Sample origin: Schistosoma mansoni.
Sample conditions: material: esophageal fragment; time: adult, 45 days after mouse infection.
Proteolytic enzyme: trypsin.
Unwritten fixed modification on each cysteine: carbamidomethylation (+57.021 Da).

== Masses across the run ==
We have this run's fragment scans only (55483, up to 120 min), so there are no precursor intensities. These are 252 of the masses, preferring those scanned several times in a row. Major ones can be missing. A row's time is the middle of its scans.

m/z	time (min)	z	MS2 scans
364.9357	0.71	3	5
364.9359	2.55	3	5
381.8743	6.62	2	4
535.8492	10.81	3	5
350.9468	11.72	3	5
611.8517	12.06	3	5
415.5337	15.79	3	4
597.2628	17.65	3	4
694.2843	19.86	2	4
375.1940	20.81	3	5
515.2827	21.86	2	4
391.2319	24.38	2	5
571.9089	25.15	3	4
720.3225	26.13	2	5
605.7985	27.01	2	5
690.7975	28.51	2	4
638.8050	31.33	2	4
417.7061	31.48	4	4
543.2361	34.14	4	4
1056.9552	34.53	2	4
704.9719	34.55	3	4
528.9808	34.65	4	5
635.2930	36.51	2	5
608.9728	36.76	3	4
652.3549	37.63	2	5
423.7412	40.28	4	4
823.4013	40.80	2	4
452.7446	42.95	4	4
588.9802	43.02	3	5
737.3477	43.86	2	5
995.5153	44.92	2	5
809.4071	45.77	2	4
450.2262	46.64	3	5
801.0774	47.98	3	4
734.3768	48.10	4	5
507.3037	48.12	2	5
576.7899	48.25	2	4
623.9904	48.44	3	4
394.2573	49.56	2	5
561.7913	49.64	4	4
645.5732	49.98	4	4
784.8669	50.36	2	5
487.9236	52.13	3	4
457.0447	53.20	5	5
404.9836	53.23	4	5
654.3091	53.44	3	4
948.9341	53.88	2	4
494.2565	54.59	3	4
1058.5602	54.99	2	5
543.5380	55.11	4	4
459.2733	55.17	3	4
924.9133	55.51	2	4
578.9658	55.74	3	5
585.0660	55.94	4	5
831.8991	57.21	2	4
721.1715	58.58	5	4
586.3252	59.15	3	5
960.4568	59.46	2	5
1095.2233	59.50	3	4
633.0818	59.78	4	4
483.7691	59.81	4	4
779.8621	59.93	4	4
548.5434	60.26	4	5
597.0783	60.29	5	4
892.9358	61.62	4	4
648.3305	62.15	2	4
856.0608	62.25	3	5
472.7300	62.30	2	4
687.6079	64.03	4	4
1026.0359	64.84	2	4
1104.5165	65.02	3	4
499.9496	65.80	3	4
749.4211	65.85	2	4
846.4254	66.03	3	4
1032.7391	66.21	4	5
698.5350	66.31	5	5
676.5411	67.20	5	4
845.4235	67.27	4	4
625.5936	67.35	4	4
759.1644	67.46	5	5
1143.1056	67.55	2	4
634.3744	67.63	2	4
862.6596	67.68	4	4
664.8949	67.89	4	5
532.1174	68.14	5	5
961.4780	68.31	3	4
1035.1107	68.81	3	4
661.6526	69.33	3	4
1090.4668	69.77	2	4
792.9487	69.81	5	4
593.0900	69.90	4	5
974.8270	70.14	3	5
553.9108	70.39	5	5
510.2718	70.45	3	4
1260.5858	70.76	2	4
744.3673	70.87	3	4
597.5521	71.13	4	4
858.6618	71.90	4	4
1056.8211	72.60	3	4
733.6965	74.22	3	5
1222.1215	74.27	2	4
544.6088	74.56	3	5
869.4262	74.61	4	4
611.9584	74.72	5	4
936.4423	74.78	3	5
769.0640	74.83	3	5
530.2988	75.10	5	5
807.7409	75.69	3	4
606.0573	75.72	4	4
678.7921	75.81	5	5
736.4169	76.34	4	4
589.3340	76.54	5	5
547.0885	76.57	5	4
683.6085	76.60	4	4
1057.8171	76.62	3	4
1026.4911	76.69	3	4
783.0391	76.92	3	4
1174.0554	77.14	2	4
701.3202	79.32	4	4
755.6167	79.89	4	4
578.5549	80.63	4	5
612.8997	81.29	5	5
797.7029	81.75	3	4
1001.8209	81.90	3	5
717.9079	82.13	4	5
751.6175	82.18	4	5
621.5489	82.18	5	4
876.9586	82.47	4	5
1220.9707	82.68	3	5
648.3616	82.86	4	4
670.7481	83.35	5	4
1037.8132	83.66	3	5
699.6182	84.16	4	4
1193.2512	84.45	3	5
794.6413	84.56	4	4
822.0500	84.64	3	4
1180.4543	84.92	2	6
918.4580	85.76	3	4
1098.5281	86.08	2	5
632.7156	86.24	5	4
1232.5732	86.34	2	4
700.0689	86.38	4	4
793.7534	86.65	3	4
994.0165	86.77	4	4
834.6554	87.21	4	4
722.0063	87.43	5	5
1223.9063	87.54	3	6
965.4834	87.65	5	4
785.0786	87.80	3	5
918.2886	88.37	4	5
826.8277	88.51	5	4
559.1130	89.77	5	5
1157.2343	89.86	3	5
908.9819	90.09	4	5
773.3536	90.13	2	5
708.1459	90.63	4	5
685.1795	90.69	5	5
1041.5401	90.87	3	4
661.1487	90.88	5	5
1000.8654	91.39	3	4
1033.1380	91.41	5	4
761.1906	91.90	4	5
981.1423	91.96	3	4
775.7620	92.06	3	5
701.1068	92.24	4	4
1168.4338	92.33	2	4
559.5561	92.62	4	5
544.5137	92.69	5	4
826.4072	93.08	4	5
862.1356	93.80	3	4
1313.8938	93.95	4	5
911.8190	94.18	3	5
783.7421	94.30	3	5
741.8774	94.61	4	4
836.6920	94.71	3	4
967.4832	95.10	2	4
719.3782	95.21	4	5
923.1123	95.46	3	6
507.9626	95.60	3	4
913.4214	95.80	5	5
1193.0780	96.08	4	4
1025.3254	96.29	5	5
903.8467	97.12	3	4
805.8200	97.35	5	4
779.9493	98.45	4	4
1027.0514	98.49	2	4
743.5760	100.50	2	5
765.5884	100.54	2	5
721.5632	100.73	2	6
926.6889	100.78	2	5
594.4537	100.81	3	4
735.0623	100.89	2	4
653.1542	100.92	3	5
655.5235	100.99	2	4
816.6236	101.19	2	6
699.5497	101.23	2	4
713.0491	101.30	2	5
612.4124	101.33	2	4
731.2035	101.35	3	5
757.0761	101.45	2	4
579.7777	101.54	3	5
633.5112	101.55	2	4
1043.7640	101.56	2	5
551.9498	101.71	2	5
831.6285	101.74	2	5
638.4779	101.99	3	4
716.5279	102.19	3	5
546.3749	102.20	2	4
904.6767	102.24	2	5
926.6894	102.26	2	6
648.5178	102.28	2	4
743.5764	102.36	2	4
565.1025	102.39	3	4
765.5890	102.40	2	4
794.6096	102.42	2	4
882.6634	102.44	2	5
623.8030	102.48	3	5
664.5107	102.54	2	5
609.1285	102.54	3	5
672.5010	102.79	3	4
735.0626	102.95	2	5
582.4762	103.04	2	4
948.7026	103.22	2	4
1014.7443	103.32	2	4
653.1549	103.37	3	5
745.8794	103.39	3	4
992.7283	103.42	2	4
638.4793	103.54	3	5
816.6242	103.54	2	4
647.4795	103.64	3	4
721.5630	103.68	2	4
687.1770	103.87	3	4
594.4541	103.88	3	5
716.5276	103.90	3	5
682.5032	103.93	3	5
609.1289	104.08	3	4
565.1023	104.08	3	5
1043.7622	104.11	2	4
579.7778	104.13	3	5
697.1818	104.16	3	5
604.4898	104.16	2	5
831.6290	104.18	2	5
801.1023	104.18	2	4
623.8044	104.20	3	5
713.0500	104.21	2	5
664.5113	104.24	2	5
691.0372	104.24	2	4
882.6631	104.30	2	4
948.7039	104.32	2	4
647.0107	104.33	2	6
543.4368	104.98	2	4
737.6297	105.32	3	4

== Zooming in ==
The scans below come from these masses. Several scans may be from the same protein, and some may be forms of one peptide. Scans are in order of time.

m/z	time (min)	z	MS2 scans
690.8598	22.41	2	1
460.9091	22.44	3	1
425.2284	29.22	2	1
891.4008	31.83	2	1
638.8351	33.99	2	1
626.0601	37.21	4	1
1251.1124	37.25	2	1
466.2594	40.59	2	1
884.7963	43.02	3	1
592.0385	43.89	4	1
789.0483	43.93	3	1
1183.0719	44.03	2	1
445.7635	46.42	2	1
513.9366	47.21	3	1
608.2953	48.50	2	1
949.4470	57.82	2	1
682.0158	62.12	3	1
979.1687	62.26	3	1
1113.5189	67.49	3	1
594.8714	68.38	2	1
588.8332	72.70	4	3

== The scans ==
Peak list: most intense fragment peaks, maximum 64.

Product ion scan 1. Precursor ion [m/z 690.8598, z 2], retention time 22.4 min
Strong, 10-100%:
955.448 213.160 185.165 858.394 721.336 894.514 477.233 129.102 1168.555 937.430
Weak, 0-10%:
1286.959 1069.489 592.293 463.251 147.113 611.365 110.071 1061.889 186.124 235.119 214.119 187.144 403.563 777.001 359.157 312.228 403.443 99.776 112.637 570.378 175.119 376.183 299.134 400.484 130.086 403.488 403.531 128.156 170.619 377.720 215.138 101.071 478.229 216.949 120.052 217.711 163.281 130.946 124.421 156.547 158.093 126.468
Matched peaks:
y1 +K	147.113
y4 +NTT	463.251
y5 +E	592.293
y6 +E	721.336
y7 +H	858.394
y8 +P	955.448
y8^2+	478.229
y9 +N	1069.489
y10 +V	1168.555
b2 +LV	213.160
b3 +V	312.228
y1-H2O	129.102
y1-NH3	130.086
y8-H2O	937.430
a2	185.165
int. VN-CO	186.124
int. VN	214.119
int. PH	235.119
immonium H	110.071
Likeliest peptide: LVVNPHEENTTK 0.99

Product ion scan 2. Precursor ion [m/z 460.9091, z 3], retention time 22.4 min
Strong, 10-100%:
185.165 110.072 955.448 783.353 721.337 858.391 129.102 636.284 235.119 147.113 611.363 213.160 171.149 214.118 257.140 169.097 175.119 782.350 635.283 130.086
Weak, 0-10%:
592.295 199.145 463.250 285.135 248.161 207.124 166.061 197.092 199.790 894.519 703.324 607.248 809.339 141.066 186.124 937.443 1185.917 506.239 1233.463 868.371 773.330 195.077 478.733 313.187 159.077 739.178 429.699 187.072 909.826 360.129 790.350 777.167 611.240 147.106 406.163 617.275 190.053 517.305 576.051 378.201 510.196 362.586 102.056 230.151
The same neutral mass as scan 1, in a different charge state and at about the same time. The peaks in common include that scan's b2, y1, y4, y5, y6, y7 and y8.
Matched peaks:
y1 +K	147.113
y2 +T	248.161
y4 +NT	463.250
y5 +E	592.295
y6 +E	721.337
y7 +H	858.391
y7^2+	429.699
y8 +P	955.448
b2 +LV	213.160
y1-H2O	129.102
y1-NH3	130.086
y2-H2O	230.151
y6-H2O	703.324
y8-H2O	937.443
a2	185.165
int. VV-CO	171.149
int. VN-CO	186.124
int. VV	199.145
int. PH-CO	207.124
int. VN	214.118
int. PH	235.119
int. VVN	313.187
int. HEEN	510.196
int. PHEEN	607.248
immonium E	102.056
immonium H	110.072
Likeliest peptide: LVVNPHEENTTK 0.99

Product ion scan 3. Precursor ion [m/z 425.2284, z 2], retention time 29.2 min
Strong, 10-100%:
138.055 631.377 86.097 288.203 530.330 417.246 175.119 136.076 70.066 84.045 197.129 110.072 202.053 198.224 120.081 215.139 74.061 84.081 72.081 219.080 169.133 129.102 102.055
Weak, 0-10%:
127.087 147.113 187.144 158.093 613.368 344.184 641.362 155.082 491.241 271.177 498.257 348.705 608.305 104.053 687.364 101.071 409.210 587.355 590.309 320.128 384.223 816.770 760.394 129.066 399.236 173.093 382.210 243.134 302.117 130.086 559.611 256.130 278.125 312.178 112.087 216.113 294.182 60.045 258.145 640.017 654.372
Matched peaks:
y1 +R	175.119
y2 +I	288.203
y3 +E	417.246
y4 +I	530.330
y5 +T	631.377
b2 +AM[+15.9949]	219.080
b3 +T	320.128
y1-NH3	158.093
y2-NH3	271.177
y3-H2O	399.236
y5-H2O	613.368
b2-CH4SO	155.082
b3-CH4SO	256.130
b3-H2O	302.117
b5-CH4SO	498.257
int. TI-CO	187.144
int. TI-H2O	197.129
int. TI	215.139
int. IE	243.134
int. TIE	344.184
immonium T	74.061
immonium E-H2O	84.045
immonium L/I	86.097
immonium E	102.055
immonium M	104.053
immonium R-NH3	112.087
Likeliest peptide: AM[+15.9949]TIEIR 0.99

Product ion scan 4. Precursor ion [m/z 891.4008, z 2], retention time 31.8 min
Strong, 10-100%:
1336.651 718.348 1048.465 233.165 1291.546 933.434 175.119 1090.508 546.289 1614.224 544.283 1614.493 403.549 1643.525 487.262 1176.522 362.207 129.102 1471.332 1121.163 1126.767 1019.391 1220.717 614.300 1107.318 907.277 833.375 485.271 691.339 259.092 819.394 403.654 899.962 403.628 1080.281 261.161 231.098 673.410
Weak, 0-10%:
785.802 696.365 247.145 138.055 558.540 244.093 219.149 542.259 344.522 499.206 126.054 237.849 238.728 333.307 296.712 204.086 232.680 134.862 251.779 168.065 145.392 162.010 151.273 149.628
Matched peaks:
y1 +R	175.119
y4 +PQS	487.262
y5 +G	544.283
y7 +SS	718.348
y8 +T	819.394
y9 +N	933.434
y10 +D	1048.465
y11 +Q	1176.522
y12 +D	1291.546
b2 +LF	261.161
b3 +T	362.207
a2	233.165
Likeliest peptide: LFTEDQDNTSSGPQSR 0.99

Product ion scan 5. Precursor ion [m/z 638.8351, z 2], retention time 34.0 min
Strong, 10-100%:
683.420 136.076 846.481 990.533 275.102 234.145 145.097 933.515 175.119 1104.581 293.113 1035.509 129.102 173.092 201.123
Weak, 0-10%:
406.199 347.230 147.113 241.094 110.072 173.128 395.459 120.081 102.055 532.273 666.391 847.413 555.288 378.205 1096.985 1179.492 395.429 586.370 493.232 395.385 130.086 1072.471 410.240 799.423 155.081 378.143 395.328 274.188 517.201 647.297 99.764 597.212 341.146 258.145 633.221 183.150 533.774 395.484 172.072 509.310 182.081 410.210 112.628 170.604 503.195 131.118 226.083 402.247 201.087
Matched peaks:
y1 +R	175.119
y2 +V	274.188
y3 +Q	402.247
y5 +IA	586.370
y6 +P	683.420
y7 +Y	846.481
y8 +S	933.515
y9 +G	990.533
y10 +N	1104.581
b2 +TA	173.092
y6-NH3	666.391
b2-H2O	155.081
a2	145.097
int. NG	172.072
int. PIAQ	410.240
int. PIAQV	509.310
immonium Y	136.076
Likeliest peptide: TANGSYPIAQVR 0.99

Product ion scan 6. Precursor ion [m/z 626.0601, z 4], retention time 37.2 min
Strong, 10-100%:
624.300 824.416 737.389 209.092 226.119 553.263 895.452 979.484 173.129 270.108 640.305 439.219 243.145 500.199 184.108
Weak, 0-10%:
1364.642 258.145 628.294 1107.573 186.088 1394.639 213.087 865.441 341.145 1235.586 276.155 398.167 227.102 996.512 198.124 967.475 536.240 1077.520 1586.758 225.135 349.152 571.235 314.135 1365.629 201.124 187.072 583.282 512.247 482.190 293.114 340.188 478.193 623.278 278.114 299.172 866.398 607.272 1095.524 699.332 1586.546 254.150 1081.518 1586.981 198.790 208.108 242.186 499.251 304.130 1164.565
Matched peaks:
y2 +EK	276.155
y3 +Y	439.219
y4 +N	553.263
y5 +A	624.300
y6 +I	737.389
y7 +S	824.416
y8 +A	895.452
y10 +GE	1081.518
y13 +PDT	1394.639
b2 +NK	243.145
b5 +PGD	512.247
b6 +A	583.282
b7 +G	640.305
b9 +PE	866.398
b10 +L	979.484
b11 +K	1107.573
y2-H2O	258.145
y4-NH3	536.240
y5-NH3	607.272
b2-H2O	225.135
b2-NH3	226.119
b7-NH3	623.278
int. SI-CO	173.129
int. AN	186.088
int. DA	187.072
int. SI	201.124
int. PE-H2O	209.092
int. PD	213.087
int. PE	227.102
int. LK	242.186
int. PGD	270.108
int. NY	278.114
int. YE	293.114
int. IAN	299.172
int. PDT	314.135
int. PEL	340.188
int. PGDA	341.145
int. ANY	349.152
int. PGDAG	398.167
int. ANYE	478.193
int. PDTGE	500.199
int. PDTGEA	571.235
Likeliest peptide: NKPGDAGPELKPDTGEASIANYEK 0.99

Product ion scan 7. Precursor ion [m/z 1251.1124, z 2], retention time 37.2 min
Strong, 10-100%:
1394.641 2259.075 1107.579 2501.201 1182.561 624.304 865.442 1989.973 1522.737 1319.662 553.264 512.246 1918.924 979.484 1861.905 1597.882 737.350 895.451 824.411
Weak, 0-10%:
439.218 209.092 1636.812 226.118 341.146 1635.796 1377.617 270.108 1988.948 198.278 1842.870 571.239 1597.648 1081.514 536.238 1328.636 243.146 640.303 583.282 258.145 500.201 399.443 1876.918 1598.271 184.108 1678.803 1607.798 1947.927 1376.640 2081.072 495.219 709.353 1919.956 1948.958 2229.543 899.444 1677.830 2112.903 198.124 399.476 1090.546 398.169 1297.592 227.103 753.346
The same neutral mass as scan 6, at another charge and at about the same time. Shared peaks include scan 6's b11, y3, y4, y5, y7, y8, y10 and y13.
Matched peaks:
y3 +YEK	439.218
y4 +N	553.264
y5 +A	624.304
y7 +SI	824.411
y8 +A	895.451
y10 +GE	1081.514
y11 +T	1182.561
y12 +D	1297.592
y13 +P	1394.641
y14 +K	1522.737
y17 +PEL	1861.905
y18 +G	1918.924
y19 +A	1989.973
y22 +PGD	2259.075
b2 +NK	243.146
b5 +PGD	512.246
b6 +A	583.282
b7 +G	640.303
b8 +P	737.350
b10 +EL	979.484
b11 +K	1107.579
b13 +PD	1319.662
b20	1948.958
y2-H2O	258.145
y4-NH3	536.238
y13-H2O	1376.640
y13-NH3	1377.617
b2-NH3	226.118
b5-NH3	495.219
b11-NH3	1090.546
p	2501.201
int. PE-H2O	209.092
int. PE	227.103
int. PGD	270.108
int. PGDA	341.146
int. PGDAG	398.169
int. PDTGE	500.201
int. PDTGEA	571.239
Likeliest peptide: NKPGDAGPELKPDTGEASIANYEK 0.99

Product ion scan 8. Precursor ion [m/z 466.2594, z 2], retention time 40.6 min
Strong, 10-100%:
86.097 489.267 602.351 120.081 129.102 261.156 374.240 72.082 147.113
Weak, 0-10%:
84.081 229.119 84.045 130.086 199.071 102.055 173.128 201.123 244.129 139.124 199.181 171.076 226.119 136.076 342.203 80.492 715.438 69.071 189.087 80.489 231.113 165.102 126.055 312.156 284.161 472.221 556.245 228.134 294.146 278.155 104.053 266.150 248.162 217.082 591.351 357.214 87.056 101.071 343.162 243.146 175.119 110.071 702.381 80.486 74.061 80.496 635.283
Matched peaks:
y1 +K	147.113
y2 +N	261.156
y3 +L	374.240
y4 +D	489.267
y5 +I	602.351
y6 +I	715.438
b2 +ES	217.082
y1-H2O	129.102
y1-NH3	130.086
y2-H2O	243.146
y2-NH3	244.129
y3-NH3	357.214
b2-H2O	199.071
b3-H2O	312.156
a1	102.055
a2	189.087
int. SI-CO	173.128
int. SI	201.123
int. LN	228.134
int. ID	229.119
int. IID	342.203
int. DLN	343.162
immonium E-H2O	84.045
immonium K-NH3	84.081
immonium L/I	86.097
immonium N	87.056
Likeliest peptide: ESIIDLNK 0.99

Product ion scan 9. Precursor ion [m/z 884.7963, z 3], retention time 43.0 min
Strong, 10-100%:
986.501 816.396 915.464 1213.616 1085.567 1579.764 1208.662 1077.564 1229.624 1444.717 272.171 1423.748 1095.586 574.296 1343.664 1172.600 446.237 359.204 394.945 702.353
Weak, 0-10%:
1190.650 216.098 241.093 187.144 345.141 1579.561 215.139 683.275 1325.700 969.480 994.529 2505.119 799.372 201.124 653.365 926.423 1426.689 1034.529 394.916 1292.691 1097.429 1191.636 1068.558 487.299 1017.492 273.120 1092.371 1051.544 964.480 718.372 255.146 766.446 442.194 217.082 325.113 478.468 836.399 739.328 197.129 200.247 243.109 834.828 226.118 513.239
Matched peaks:
y2 +PR	272.171
y3 +S	359.204
y4 +S	446.237
y5 +Q	574.296
y6 +Q	702.353
y7 +N	816.396
y8 +V	915.464
y9 +A	986.501
y10 +V	1085.567
y11 +S	1172.600
y12 +G	1229.624
y13 +N	1343.664
y14 +T	1444.717
b2 +LT	215.139
b6	653.365
b7 +L	766.446
b9 +NN	994.529
b10 +T	1095.586
b11 +I	1208.662
b13 +TN	1423.748
y2-NH3	255.146
y7-NH3	799.372
y9-NH3	969.480
y14-H2O	1426.689
b2-H2O	197.129
b10-H2O	1077.564
b11-H2O	1190.650
b11-NH3	1191.636
b12-NH3	1292.691
a2	187.144
int. NT	216.098
int. NQ	243.109
int. TNG	273.120
Likeliest peptide: LTSTIHLNNTITNGSVAVNQQSSPR 0.99
Likely also present: SEQPIPVDQTADQIAR (2+), giving b2 217.082, b3 345.141, b4 442.194, y4 487.299, y9 1017.492, y11 1213.616

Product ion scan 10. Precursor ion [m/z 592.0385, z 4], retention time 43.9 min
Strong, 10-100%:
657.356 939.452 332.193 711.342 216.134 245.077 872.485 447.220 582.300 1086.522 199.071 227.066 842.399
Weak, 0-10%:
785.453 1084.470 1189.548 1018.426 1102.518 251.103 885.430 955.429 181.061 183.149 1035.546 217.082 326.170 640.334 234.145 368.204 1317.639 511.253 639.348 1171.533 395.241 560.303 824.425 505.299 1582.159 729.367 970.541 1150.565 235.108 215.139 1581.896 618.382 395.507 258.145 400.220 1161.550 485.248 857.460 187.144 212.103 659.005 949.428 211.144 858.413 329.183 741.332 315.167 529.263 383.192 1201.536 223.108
Matched peaks:
y3 +GQK	332.193
y4 +D	447.220
y5 +I	560.303
y6 +P	657.356
y6^2+	329.183
y7 +K	785.453
y8 +S	872.485
y9 +Y	1035.546
y10 +D	1150.565
b2 +ED	245.077
b7	858.413
y2-NH3	258.145
y3-NH3	315.167
y6-H2O	639.348
y6-NH3	640.334
b2-H2O	227.066
b6-H2O	741.332
b8-H2O	955.429
b9-H2O	1084.470
a2	217.082
int. PI-CO	183.149
int. PI	211.144
int. PN	212.103
int. SK	216.134
int. YS-CO	223.108
int. YS	251.103
int. PID	326.170
int. PNR	368.204
int. PIDG	383.192
int. NRVD	485.248
int. PIDGQ	511.253
int. PNRVD	582.300
int. PNRVDE	711.342
Likeliest peptide: EDFPNRVDELDYSKPIDGQK 0.99

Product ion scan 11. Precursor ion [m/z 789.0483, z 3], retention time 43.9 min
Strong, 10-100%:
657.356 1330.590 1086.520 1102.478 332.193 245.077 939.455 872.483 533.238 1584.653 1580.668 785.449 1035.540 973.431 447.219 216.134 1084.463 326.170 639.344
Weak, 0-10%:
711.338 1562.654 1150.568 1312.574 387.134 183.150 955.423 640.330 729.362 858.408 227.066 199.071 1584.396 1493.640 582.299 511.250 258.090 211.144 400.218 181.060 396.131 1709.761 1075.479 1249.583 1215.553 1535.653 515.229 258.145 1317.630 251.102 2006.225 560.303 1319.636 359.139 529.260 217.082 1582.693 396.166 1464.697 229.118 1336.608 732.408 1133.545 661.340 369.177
Same neutral mass as scan 10, in a different charge state and at about the same time. Shared peaks include scan 10's y3, y4, y5, y6, y7, y8, y9 and y10.
Matched peaks:
y3 +GQK	332.193
y4 +D	447.219
y5 +I	560.303
y6 +P	657.356
y7 +K	785.449
y8 +S	872.483
y9 +Y	1035.540
y10 +D	1150.568
b2 +ED	245.077
b7	858.408
b8 +D	973.431
b9 +E	1102.478
b10 +L	1215.553
b11 +D	1330.590
b12 +Y	1493.640
b13 +S	1580.668
y2-NH3	258.145
y6-H2O	639.344
y6-NH3	640.330
y10-NH3	1133.545
b2-H2O	227.066
b8-H2O	955.423
b9-H2O	1084.463
b11-H2O	1312.574
b13-H2O	1562.654
a2	217.082
int. PI-CO	183.150
int. PI	211.144
int. SK	216.134
int. LD	229.118
int. YS	251.102
int. PID	326.170
int. PIDGQ	511.250
int. PNRVD	582.299
int. PNRVDE	711.338
Likeliest peptide: EDFPNRVDELDYSKPIDGQK 0.99

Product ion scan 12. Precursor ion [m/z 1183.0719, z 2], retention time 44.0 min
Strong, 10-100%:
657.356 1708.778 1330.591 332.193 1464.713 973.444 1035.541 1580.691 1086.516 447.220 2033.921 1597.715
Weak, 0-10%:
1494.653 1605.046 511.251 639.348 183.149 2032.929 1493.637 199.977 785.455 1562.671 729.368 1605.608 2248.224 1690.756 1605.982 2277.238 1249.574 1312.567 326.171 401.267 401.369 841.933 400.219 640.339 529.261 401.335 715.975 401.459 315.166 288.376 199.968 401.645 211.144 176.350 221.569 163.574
The same neutral mass as scan 10, at another charge and at about the same time. The peaks in common include scan 10's y3, y4, y6, y7 and y9.
Matched peaks:
y3 +GQK	332.193
y4 +D	447.220
y6 +PI	657.356
y7 +K	785.455
y9 +YS	1035.541
b8	973.444
b11 +ELD	1330.591
b12 +Y	1493.637
b13 +S	1580.691
b14 +K	1708.778
b17 +PID	2033.921
y3-NH3	315.166
y6-H2O	639.348
y6-NH3	640.339
b11-H2O	1312.567
b13-H2O	1562.671
b14-H2O	1690.756
int. PI-CO	183.149
int. PI	211.144
int. PID	326.171
int. PIDGQ	511.251
b12 isotope	1494.653
Likeliest peptide: EDFPNRVDELDYSKPIDGQK 0.90

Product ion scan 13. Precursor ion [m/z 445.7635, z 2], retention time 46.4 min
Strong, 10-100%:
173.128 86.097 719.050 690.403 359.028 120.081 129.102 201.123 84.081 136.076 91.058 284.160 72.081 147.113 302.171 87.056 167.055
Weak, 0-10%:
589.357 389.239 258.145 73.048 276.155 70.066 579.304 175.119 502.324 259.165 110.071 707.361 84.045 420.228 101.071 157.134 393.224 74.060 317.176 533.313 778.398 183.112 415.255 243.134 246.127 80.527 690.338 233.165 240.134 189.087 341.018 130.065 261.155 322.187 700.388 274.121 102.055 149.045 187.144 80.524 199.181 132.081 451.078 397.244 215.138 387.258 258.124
Matched peaks:
y1 +K	147.113
y2 +E	276.155
y3 +L	389.239
y4 +L	502.324
y5 +S	589.357
y6 +T	690.403
b2 +SL	201.123
b3 +T	302.171
y1-H2O	129.102
y2-H2O	258.145
b2-H2O	183.112
b3-H2O	284.160
a2	173.128
int. LT-CO	187.144
int. TS	189.087
int. LT	215.138
int. LE	243.134
int. LTSL	415.255
immonium T	74.060
immonium E-H2O	84.045
immonium K-NH3	84.081
immonium L/I	86.097
immonium E	102.055
Likeliest peptide: SLTSLLEK 0.99

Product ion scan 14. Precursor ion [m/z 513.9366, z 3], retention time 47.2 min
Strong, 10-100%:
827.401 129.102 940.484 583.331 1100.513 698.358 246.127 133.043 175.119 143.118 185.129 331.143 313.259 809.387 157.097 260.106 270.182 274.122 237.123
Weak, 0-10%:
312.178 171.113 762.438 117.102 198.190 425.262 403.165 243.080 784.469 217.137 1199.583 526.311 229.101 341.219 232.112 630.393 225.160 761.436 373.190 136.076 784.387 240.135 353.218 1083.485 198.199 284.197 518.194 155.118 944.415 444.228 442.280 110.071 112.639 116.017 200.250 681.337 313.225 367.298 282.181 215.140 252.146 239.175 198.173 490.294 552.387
Matched peaks:
y1 +R	175.119
y2 +H	312.178
y3 +L	425.262
y4 +T	526.311
y5 +G	583.331
y6 +D	698.358
y7 +E	827.401
y8 +L	940.484
y9 +C	1100.513
y10 +V	1199.583
b2 +GV	157.097
b3 +I	270.182
b4 +A	341.219
y6-NH3	681.337
y7-H2O	809.387
y9-NH3	1083.485
a2	129.102
a4	313.225
int. AV-CO	143.118
int. AV	171.113
int. IA	185.129
int. TL	215.140
int. VC-CO	232.112
int. CL-CO	246.127
int. VC	260.106
int. CL	274.122
int. VIA	284.197
int. AVC	331.143
int. VCL	373.190
int. CLE	403.165
int. IAVC	444.228
int. CLED	518.194
immonium H	110.071
immonium C(cam)	133.043
Likeliest peptide: GVIAVCLEDGTLHR 0.99

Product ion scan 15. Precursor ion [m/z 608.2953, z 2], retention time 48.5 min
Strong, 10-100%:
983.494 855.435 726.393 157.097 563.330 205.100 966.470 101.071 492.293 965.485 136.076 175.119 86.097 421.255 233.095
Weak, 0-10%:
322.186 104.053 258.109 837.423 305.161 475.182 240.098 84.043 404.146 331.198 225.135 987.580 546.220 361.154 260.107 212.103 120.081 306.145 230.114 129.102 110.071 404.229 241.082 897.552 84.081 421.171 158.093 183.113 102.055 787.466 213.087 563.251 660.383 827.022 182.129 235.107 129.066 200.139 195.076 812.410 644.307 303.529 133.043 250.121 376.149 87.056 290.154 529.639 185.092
Matched peaks:
y1 +R	175.119
y2 +F	322.186
y3 +V	421.255
y4 +A	492.293
y5 +A	563.330
y6 +Y	726.393
y7 +E	855.435
y8 +Q	983.494
b2 +TM	233.095
b3 +Q	361.154
y1-NH3	158.093
y2-NH3	305.161
y3-NH3	404.229
y7-H2O	837.423
y8-H2O	965.485
y8-NH3	966.470
a2	205.100
int. QE-CO	230.114
int. YA	235.107
int. QE-H2O	240.098
int. QE	258.109
int. MQ	260.107
int. YAA	306.145
int. QEY	421.171
immonium Q	101.071
immonium E	102.055
immonium M	104.053
immonium F	120.081
immonium Y	136.076
Likeliest peptide: TMQEYAAVFR 0.99

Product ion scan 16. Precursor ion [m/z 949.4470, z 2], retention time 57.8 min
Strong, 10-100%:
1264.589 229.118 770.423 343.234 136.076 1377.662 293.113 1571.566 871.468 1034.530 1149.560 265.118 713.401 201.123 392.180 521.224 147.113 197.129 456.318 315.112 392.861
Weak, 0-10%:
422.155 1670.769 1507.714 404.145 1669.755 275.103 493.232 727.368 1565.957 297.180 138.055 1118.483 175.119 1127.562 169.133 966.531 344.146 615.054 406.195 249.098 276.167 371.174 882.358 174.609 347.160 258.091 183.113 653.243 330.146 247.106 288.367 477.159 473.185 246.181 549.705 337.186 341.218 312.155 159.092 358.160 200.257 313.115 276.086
Matched peaks:
y1 +K	147.113
y2 +V	246.181
y3 +P	343.234
y4 +L	456.318
y6 +PC	713.401
y7 +G	770.423
y8 +T	871.468
y9 +Y	1034.530
y10 +D	1149.560
y11 +D	1264.589
y12 +I	1377.662
b2 +VE	229.118
b3 +Y	392.180
b4 +E	521.224
a2	201.123
a4	493.232
int. PV-CO	169.133
int. PV	197.129
int. YT-H2O	247.106
int. PC	258.091
int. YT	265.118
int. EY-H2O	275.103
int. EY	293.113
int. GPC	315.112
int. IDD	344.146
int. EID	358.160
int. PCL	371.174
int. EYE-H2O	404.145
int. YEI	406.195
int. EYE	422.155
int. EIDD	473.185
immonium Y	136.076
Likeliest peptide: VEYEIDDYTGPCLPVK 0.99

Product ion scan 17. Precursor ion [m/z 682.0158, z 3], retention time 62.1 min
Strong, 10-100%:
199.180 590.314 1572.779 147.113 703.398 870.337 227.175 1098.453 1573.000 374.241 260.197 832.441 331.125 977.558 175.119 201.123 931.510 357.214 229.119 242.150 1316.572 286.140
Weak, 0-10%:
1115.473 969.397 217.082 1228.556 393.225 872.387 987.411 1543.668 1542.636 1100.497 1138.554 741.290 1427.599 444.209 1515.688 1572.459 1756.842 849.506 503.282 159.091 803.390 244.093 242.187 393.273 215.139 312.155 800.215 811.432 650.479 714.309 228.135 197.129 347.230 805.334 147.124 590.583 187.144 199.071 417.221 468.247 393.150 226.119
Matched peaks:
y1 +K	147.113
y2 +L	260.197
y3 +N	374.241
y4 +E	503.282
y5 +S	590.314
y6 +I	703.398
y7 +E	832.441
y8 +V	931.510
b2 +LL	227.175
y2-H2O	242.187
y3-NH3	357.214
a2	199.180
int. SE-H2O	199.071
int. IS	201.123
int. SE	217.082
int. NL	228.135
int. EV	229.119
int. LQ	242.150
int. QN[+0.9840]	244.093
int. SEN	331.125
int. ISEN	444.209
immonium W	159.091
Likeliest peptide: LLQN[+0.9840]GDRWEVEISENLK 0.85

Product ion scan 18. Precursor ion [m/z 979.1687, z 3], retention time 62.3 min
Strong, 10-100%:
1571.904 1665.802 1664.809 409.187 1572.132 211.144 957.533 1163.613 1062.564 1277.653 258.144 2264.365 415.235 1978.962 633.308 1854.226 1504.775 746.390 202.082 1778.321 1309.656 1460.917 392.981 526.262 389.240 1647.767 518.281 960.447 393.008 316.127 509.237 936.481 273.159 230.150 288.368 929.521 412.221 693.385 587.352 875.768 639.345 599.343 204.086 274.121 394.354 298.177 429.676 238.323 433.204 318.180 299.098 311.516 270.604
Matched peaks:
y3 +LEK	389.240
y4 +E	518.281
y5 +D	633.308
y6 +L	746.390
y9 +STK	1062.564
y10 +T	1163.613
y11 +N	1277.653
y13 +LN	1504.775
y14 +C	1664.809
y17 +NTV	1978.962
b3 +FGL	318.180
b4 +P	415.235
y2-H2O	258.144
y8-H2O	957.533
y14-NH3	1647.767
int. PIS	298.177
int. SNN	316.127
int. PISNN	526.262
int. PISNNI	639.345
y14 isotope	1665.802
Likeliest peptide: FGLPISNNINTVCLNNTSTKLDELEK at M+1 0.75; or FGLPISN[+0.9840]NINTVCLNNTSTKLDELEK 0.05
Either deamidation, or the instrument picked a heavier isotope.

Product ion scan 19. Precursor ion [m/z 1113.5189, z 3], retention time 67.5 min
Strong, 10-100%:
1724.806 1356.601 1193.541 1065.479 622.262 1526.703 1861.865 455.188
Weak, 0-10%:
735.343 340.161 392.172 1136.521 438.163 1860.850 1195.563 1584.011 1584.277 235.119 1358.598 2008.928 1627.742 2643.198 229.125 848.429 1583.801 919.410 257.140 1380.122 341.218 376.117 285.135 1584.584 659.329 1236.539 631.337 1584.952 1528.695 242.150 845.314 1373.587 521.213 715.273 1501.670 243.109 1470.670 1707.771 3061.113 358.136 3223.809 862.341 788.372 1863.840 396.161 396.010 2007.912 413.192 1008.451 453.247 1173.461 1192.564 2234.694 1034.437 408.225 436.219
Matched peaks:
y3 +GCR	392.172
y4 +E	521.213
y5 +T	622.262
y6 +I	735.343
y7 +L	848.429
y8 +C	1008.451
y9 +G	1065.479
y10 +A	1136.521
y11 +G	1193.541
y12 +Y	1356.601
y14 +GI	1526.703
y15 +T	1627.742
y16 +P	1724.806
y17 +H	1861.865
y18 +F	2008.928
y23	2643.198
b3 +AGL	242.150
b5 +PN	453.247
y16-NH3	1707.771
b5-NH3	436.219
int. HP	235.119
int. NQ	243.109
int. FH-CO	257.140
int. FH	285.135
int. PNQ	340.161
int. NQD	358.136
int. DME	376.117
int. QFH	413.192
int. PNQD	455.188
int. PNQDME	715.273
Likeliest peptide: AGLPNQDMEFVQFHPTGIYGAGCLITEGCR 0.99

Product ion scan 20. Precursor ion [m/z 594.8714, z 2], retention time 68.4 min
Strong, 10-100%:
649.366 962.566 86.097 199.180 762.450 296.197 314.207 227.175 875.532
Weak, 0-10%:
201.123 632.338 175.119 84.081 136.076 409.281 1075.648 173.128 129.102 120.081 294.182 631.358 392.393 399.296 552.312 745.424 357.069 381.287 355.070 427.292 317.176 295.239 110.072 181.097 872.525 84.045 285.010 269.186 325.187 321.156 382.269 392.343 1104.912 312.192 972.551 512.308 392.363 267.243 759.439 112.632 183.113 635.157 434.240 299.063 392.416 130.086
Matched peaks:
y1 +R	175.119
y4 +TLY	552.312
y5 +P	649.366
y5^2+	325.187
y6 +L	762.450
y7 +L	875.532
y8 +S	962.566
y9 +L	1075.648
b2 +LL	227.175
b3 +S	314.207
b4 +L	427.292
y2-NH3	321.156
y3-NH3	434.240
y5-H2O	631.358
y5-NH3	632.338
y6-NH3	745.424
b3-H2O	296.197
b4-H2O	409.281
a2	199.180
a4	399.296
int. LS-CO	173.128
int. LS-H2O	183.113
int. LS	201.123
int. LPT-H2O	294.182
int. LPT	312.192
immonium L/I	86.097
immonium Y	136.076
Likeliest peptide: LLSLLPTLYR 0.99

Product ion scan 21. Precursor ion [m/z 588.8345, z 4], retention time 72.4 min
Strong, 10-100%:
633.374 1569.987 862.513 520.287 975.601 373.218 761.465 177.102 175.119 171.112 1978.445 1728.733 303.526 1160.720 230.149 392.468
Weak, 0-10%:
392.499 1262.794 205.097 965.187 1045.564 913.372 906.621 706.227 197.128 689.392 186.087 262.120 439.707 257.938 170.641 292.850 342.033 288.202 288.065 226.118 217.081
Matched peaks:
y1 +R	175.119
y3 +PT	373.218
y4 +F	520.287
y5 +L	633.374
y6 +K	761.465
y7 +T	862.513
y8 +I	975.601
int. GL	171.112
int. GF-CO	177.102
int. AN	186.087
int. GF	205.097
int. KT	230.149
int. GFG	262.120
Likeliest peptide: AGFGLANEGFKTAIITKLFPTR 0.90

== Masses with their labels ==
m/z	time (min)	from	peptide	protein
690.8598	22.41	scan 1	LVVNPHEENTTK	Putative nadh-ubiquinone oxidoreductase 1, chain (G4VRD9)
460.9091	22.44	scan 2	LVVNPHEENTTK	Putative nadh-ubiquinone oxidoreductase 1, chain (G4VRD9)
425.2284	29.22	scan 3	AM[+15.9949]TIEIR	Succinate dehydrogenase [ubiquinone] flavoprotein subunit, mitochondrial (G4LY63)
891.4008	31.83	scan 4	LFTEDQDNTSSGPQSR	Putative replication protein A (G4VRN3)
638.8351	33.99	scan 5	TANGSYPIAQVR	Succinate dehydrogenase [ubiquinone] flavoprotein subunit, mitochondrial (G4LY63)
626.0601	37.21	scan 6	NKPGDAGPELKPDTGEASIANYEK	Succinate dehydrogenase [ubiquinone] flavoprotein subunit, mitochondrial (G4LY63)
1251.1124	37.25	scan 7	NKPGDAGPELKPDTGEASIANYEK	Succinate dehydrogenase [ubiquinone] flavoprotein subunit, mitochondrial (G4LY63)
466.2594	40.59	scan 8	ESIIDLNK	Family S9 non-peptidase homologue (S09 family) (G4V8R6)
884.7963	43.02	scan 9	LTSTIHLNNTITNGSVAVNQQSSPR	TIP120 domain-containing protein (A0A5K4FDT4)
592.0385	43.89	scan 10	EDFPNRVDELDYSKPIDGQK	Succinate dehydrogenase [ubiquinone] flavoprotein subunit, mitochondrial (G4LY63)
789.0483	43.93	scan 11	EDFPNRVDELDYSKPIDGQK	Succinate dehydrogenase [ubiquinone] flavoprotein subunit, mitochondrial (G4LY63)
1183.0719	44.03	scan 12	EDFPNRVDELDYSKPIDGQK	Succinate dehydrogenase [ubiquinone] flavoprotein subunit, mitochondrial (G4LY63)
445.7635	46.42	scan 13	SLTSLLEK	TIP120 domain-containing protein (A0A5K4FDT4)
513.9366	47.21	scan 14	GVIAVCLEDGTLHR	Succinate dehydrogenase [ubiquinone] flavoprotein subunit, mitochondrial (G4LY63)
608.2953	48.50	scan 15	TMQEYAAVFR	Succinate dehydrogenase [ubiquinone] flavoprotein subunit, mitochondrial (G4LY63)
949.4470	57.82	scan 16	VEYEIDDYTGPCLPVK	Putative replication protein A (G4VRN3)
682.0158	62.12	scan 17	LLQN[+0.9840]GDRWEVEISENLK	Putative nadh-ubiquinone oxidoreductase 1, chain (G4VRD9)
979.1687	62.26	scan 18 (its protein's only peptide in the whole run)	FGLPISNNINTVCLNNTSTKLDELEK at M+1 (uncertain)	SAP domain-containing protein (A0A3Q0KI39) (rests on one peptide)
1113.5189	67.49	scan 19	AGLPNQDMEFVQFHPTGIYGAGCLITEGCR	Succinate dehydrogenase [ubiquinone] flavoprotein subunit, mitochondrial (G4LY63)
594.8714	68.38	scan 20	LLSLLPTLYR	TIP120 domain-containing protein (A0A5K4FDT4)
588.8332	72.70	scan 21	AGFGLANEGFKTAIITKLFPTR	Succinate dehydrogenase [ubiquinone] flavoprotein subunit, mitochondrial (G4LY63)

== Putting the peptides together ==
- Scans 1, 2 and 17: 2 peptides of Putative nadh-ubiquinone oxidoreductase 1, chain (G4VRD9). These scans cover residues 34-45 and 184-200 of its 206 residues.
- Scans 3, 5, 6, 7, 10, 11, 12, 14, 15, 19 and 21: 8 peptides of Succinate dehydrogenase [ubiquinone] flavoprotein subunit, mitochondrial (G4LY63). These scans cover residues 59-80, 216-229, 266-295, 329-335, 460-483, 486-497, 503-512 and 581-600 of its 650 residues.
- Scans 4 and 16: 2 peptides of Putative replication protein A (G4VRN3). These scans cover residues 85-116 of its 264 residues.
- Scans 9, 13 and 20: 3 peptides of TIP120 domain-containing protein (A0A5K4FDT4). These scans cover residues 9-16, 461-485 and 515-524 of its 1548 residues.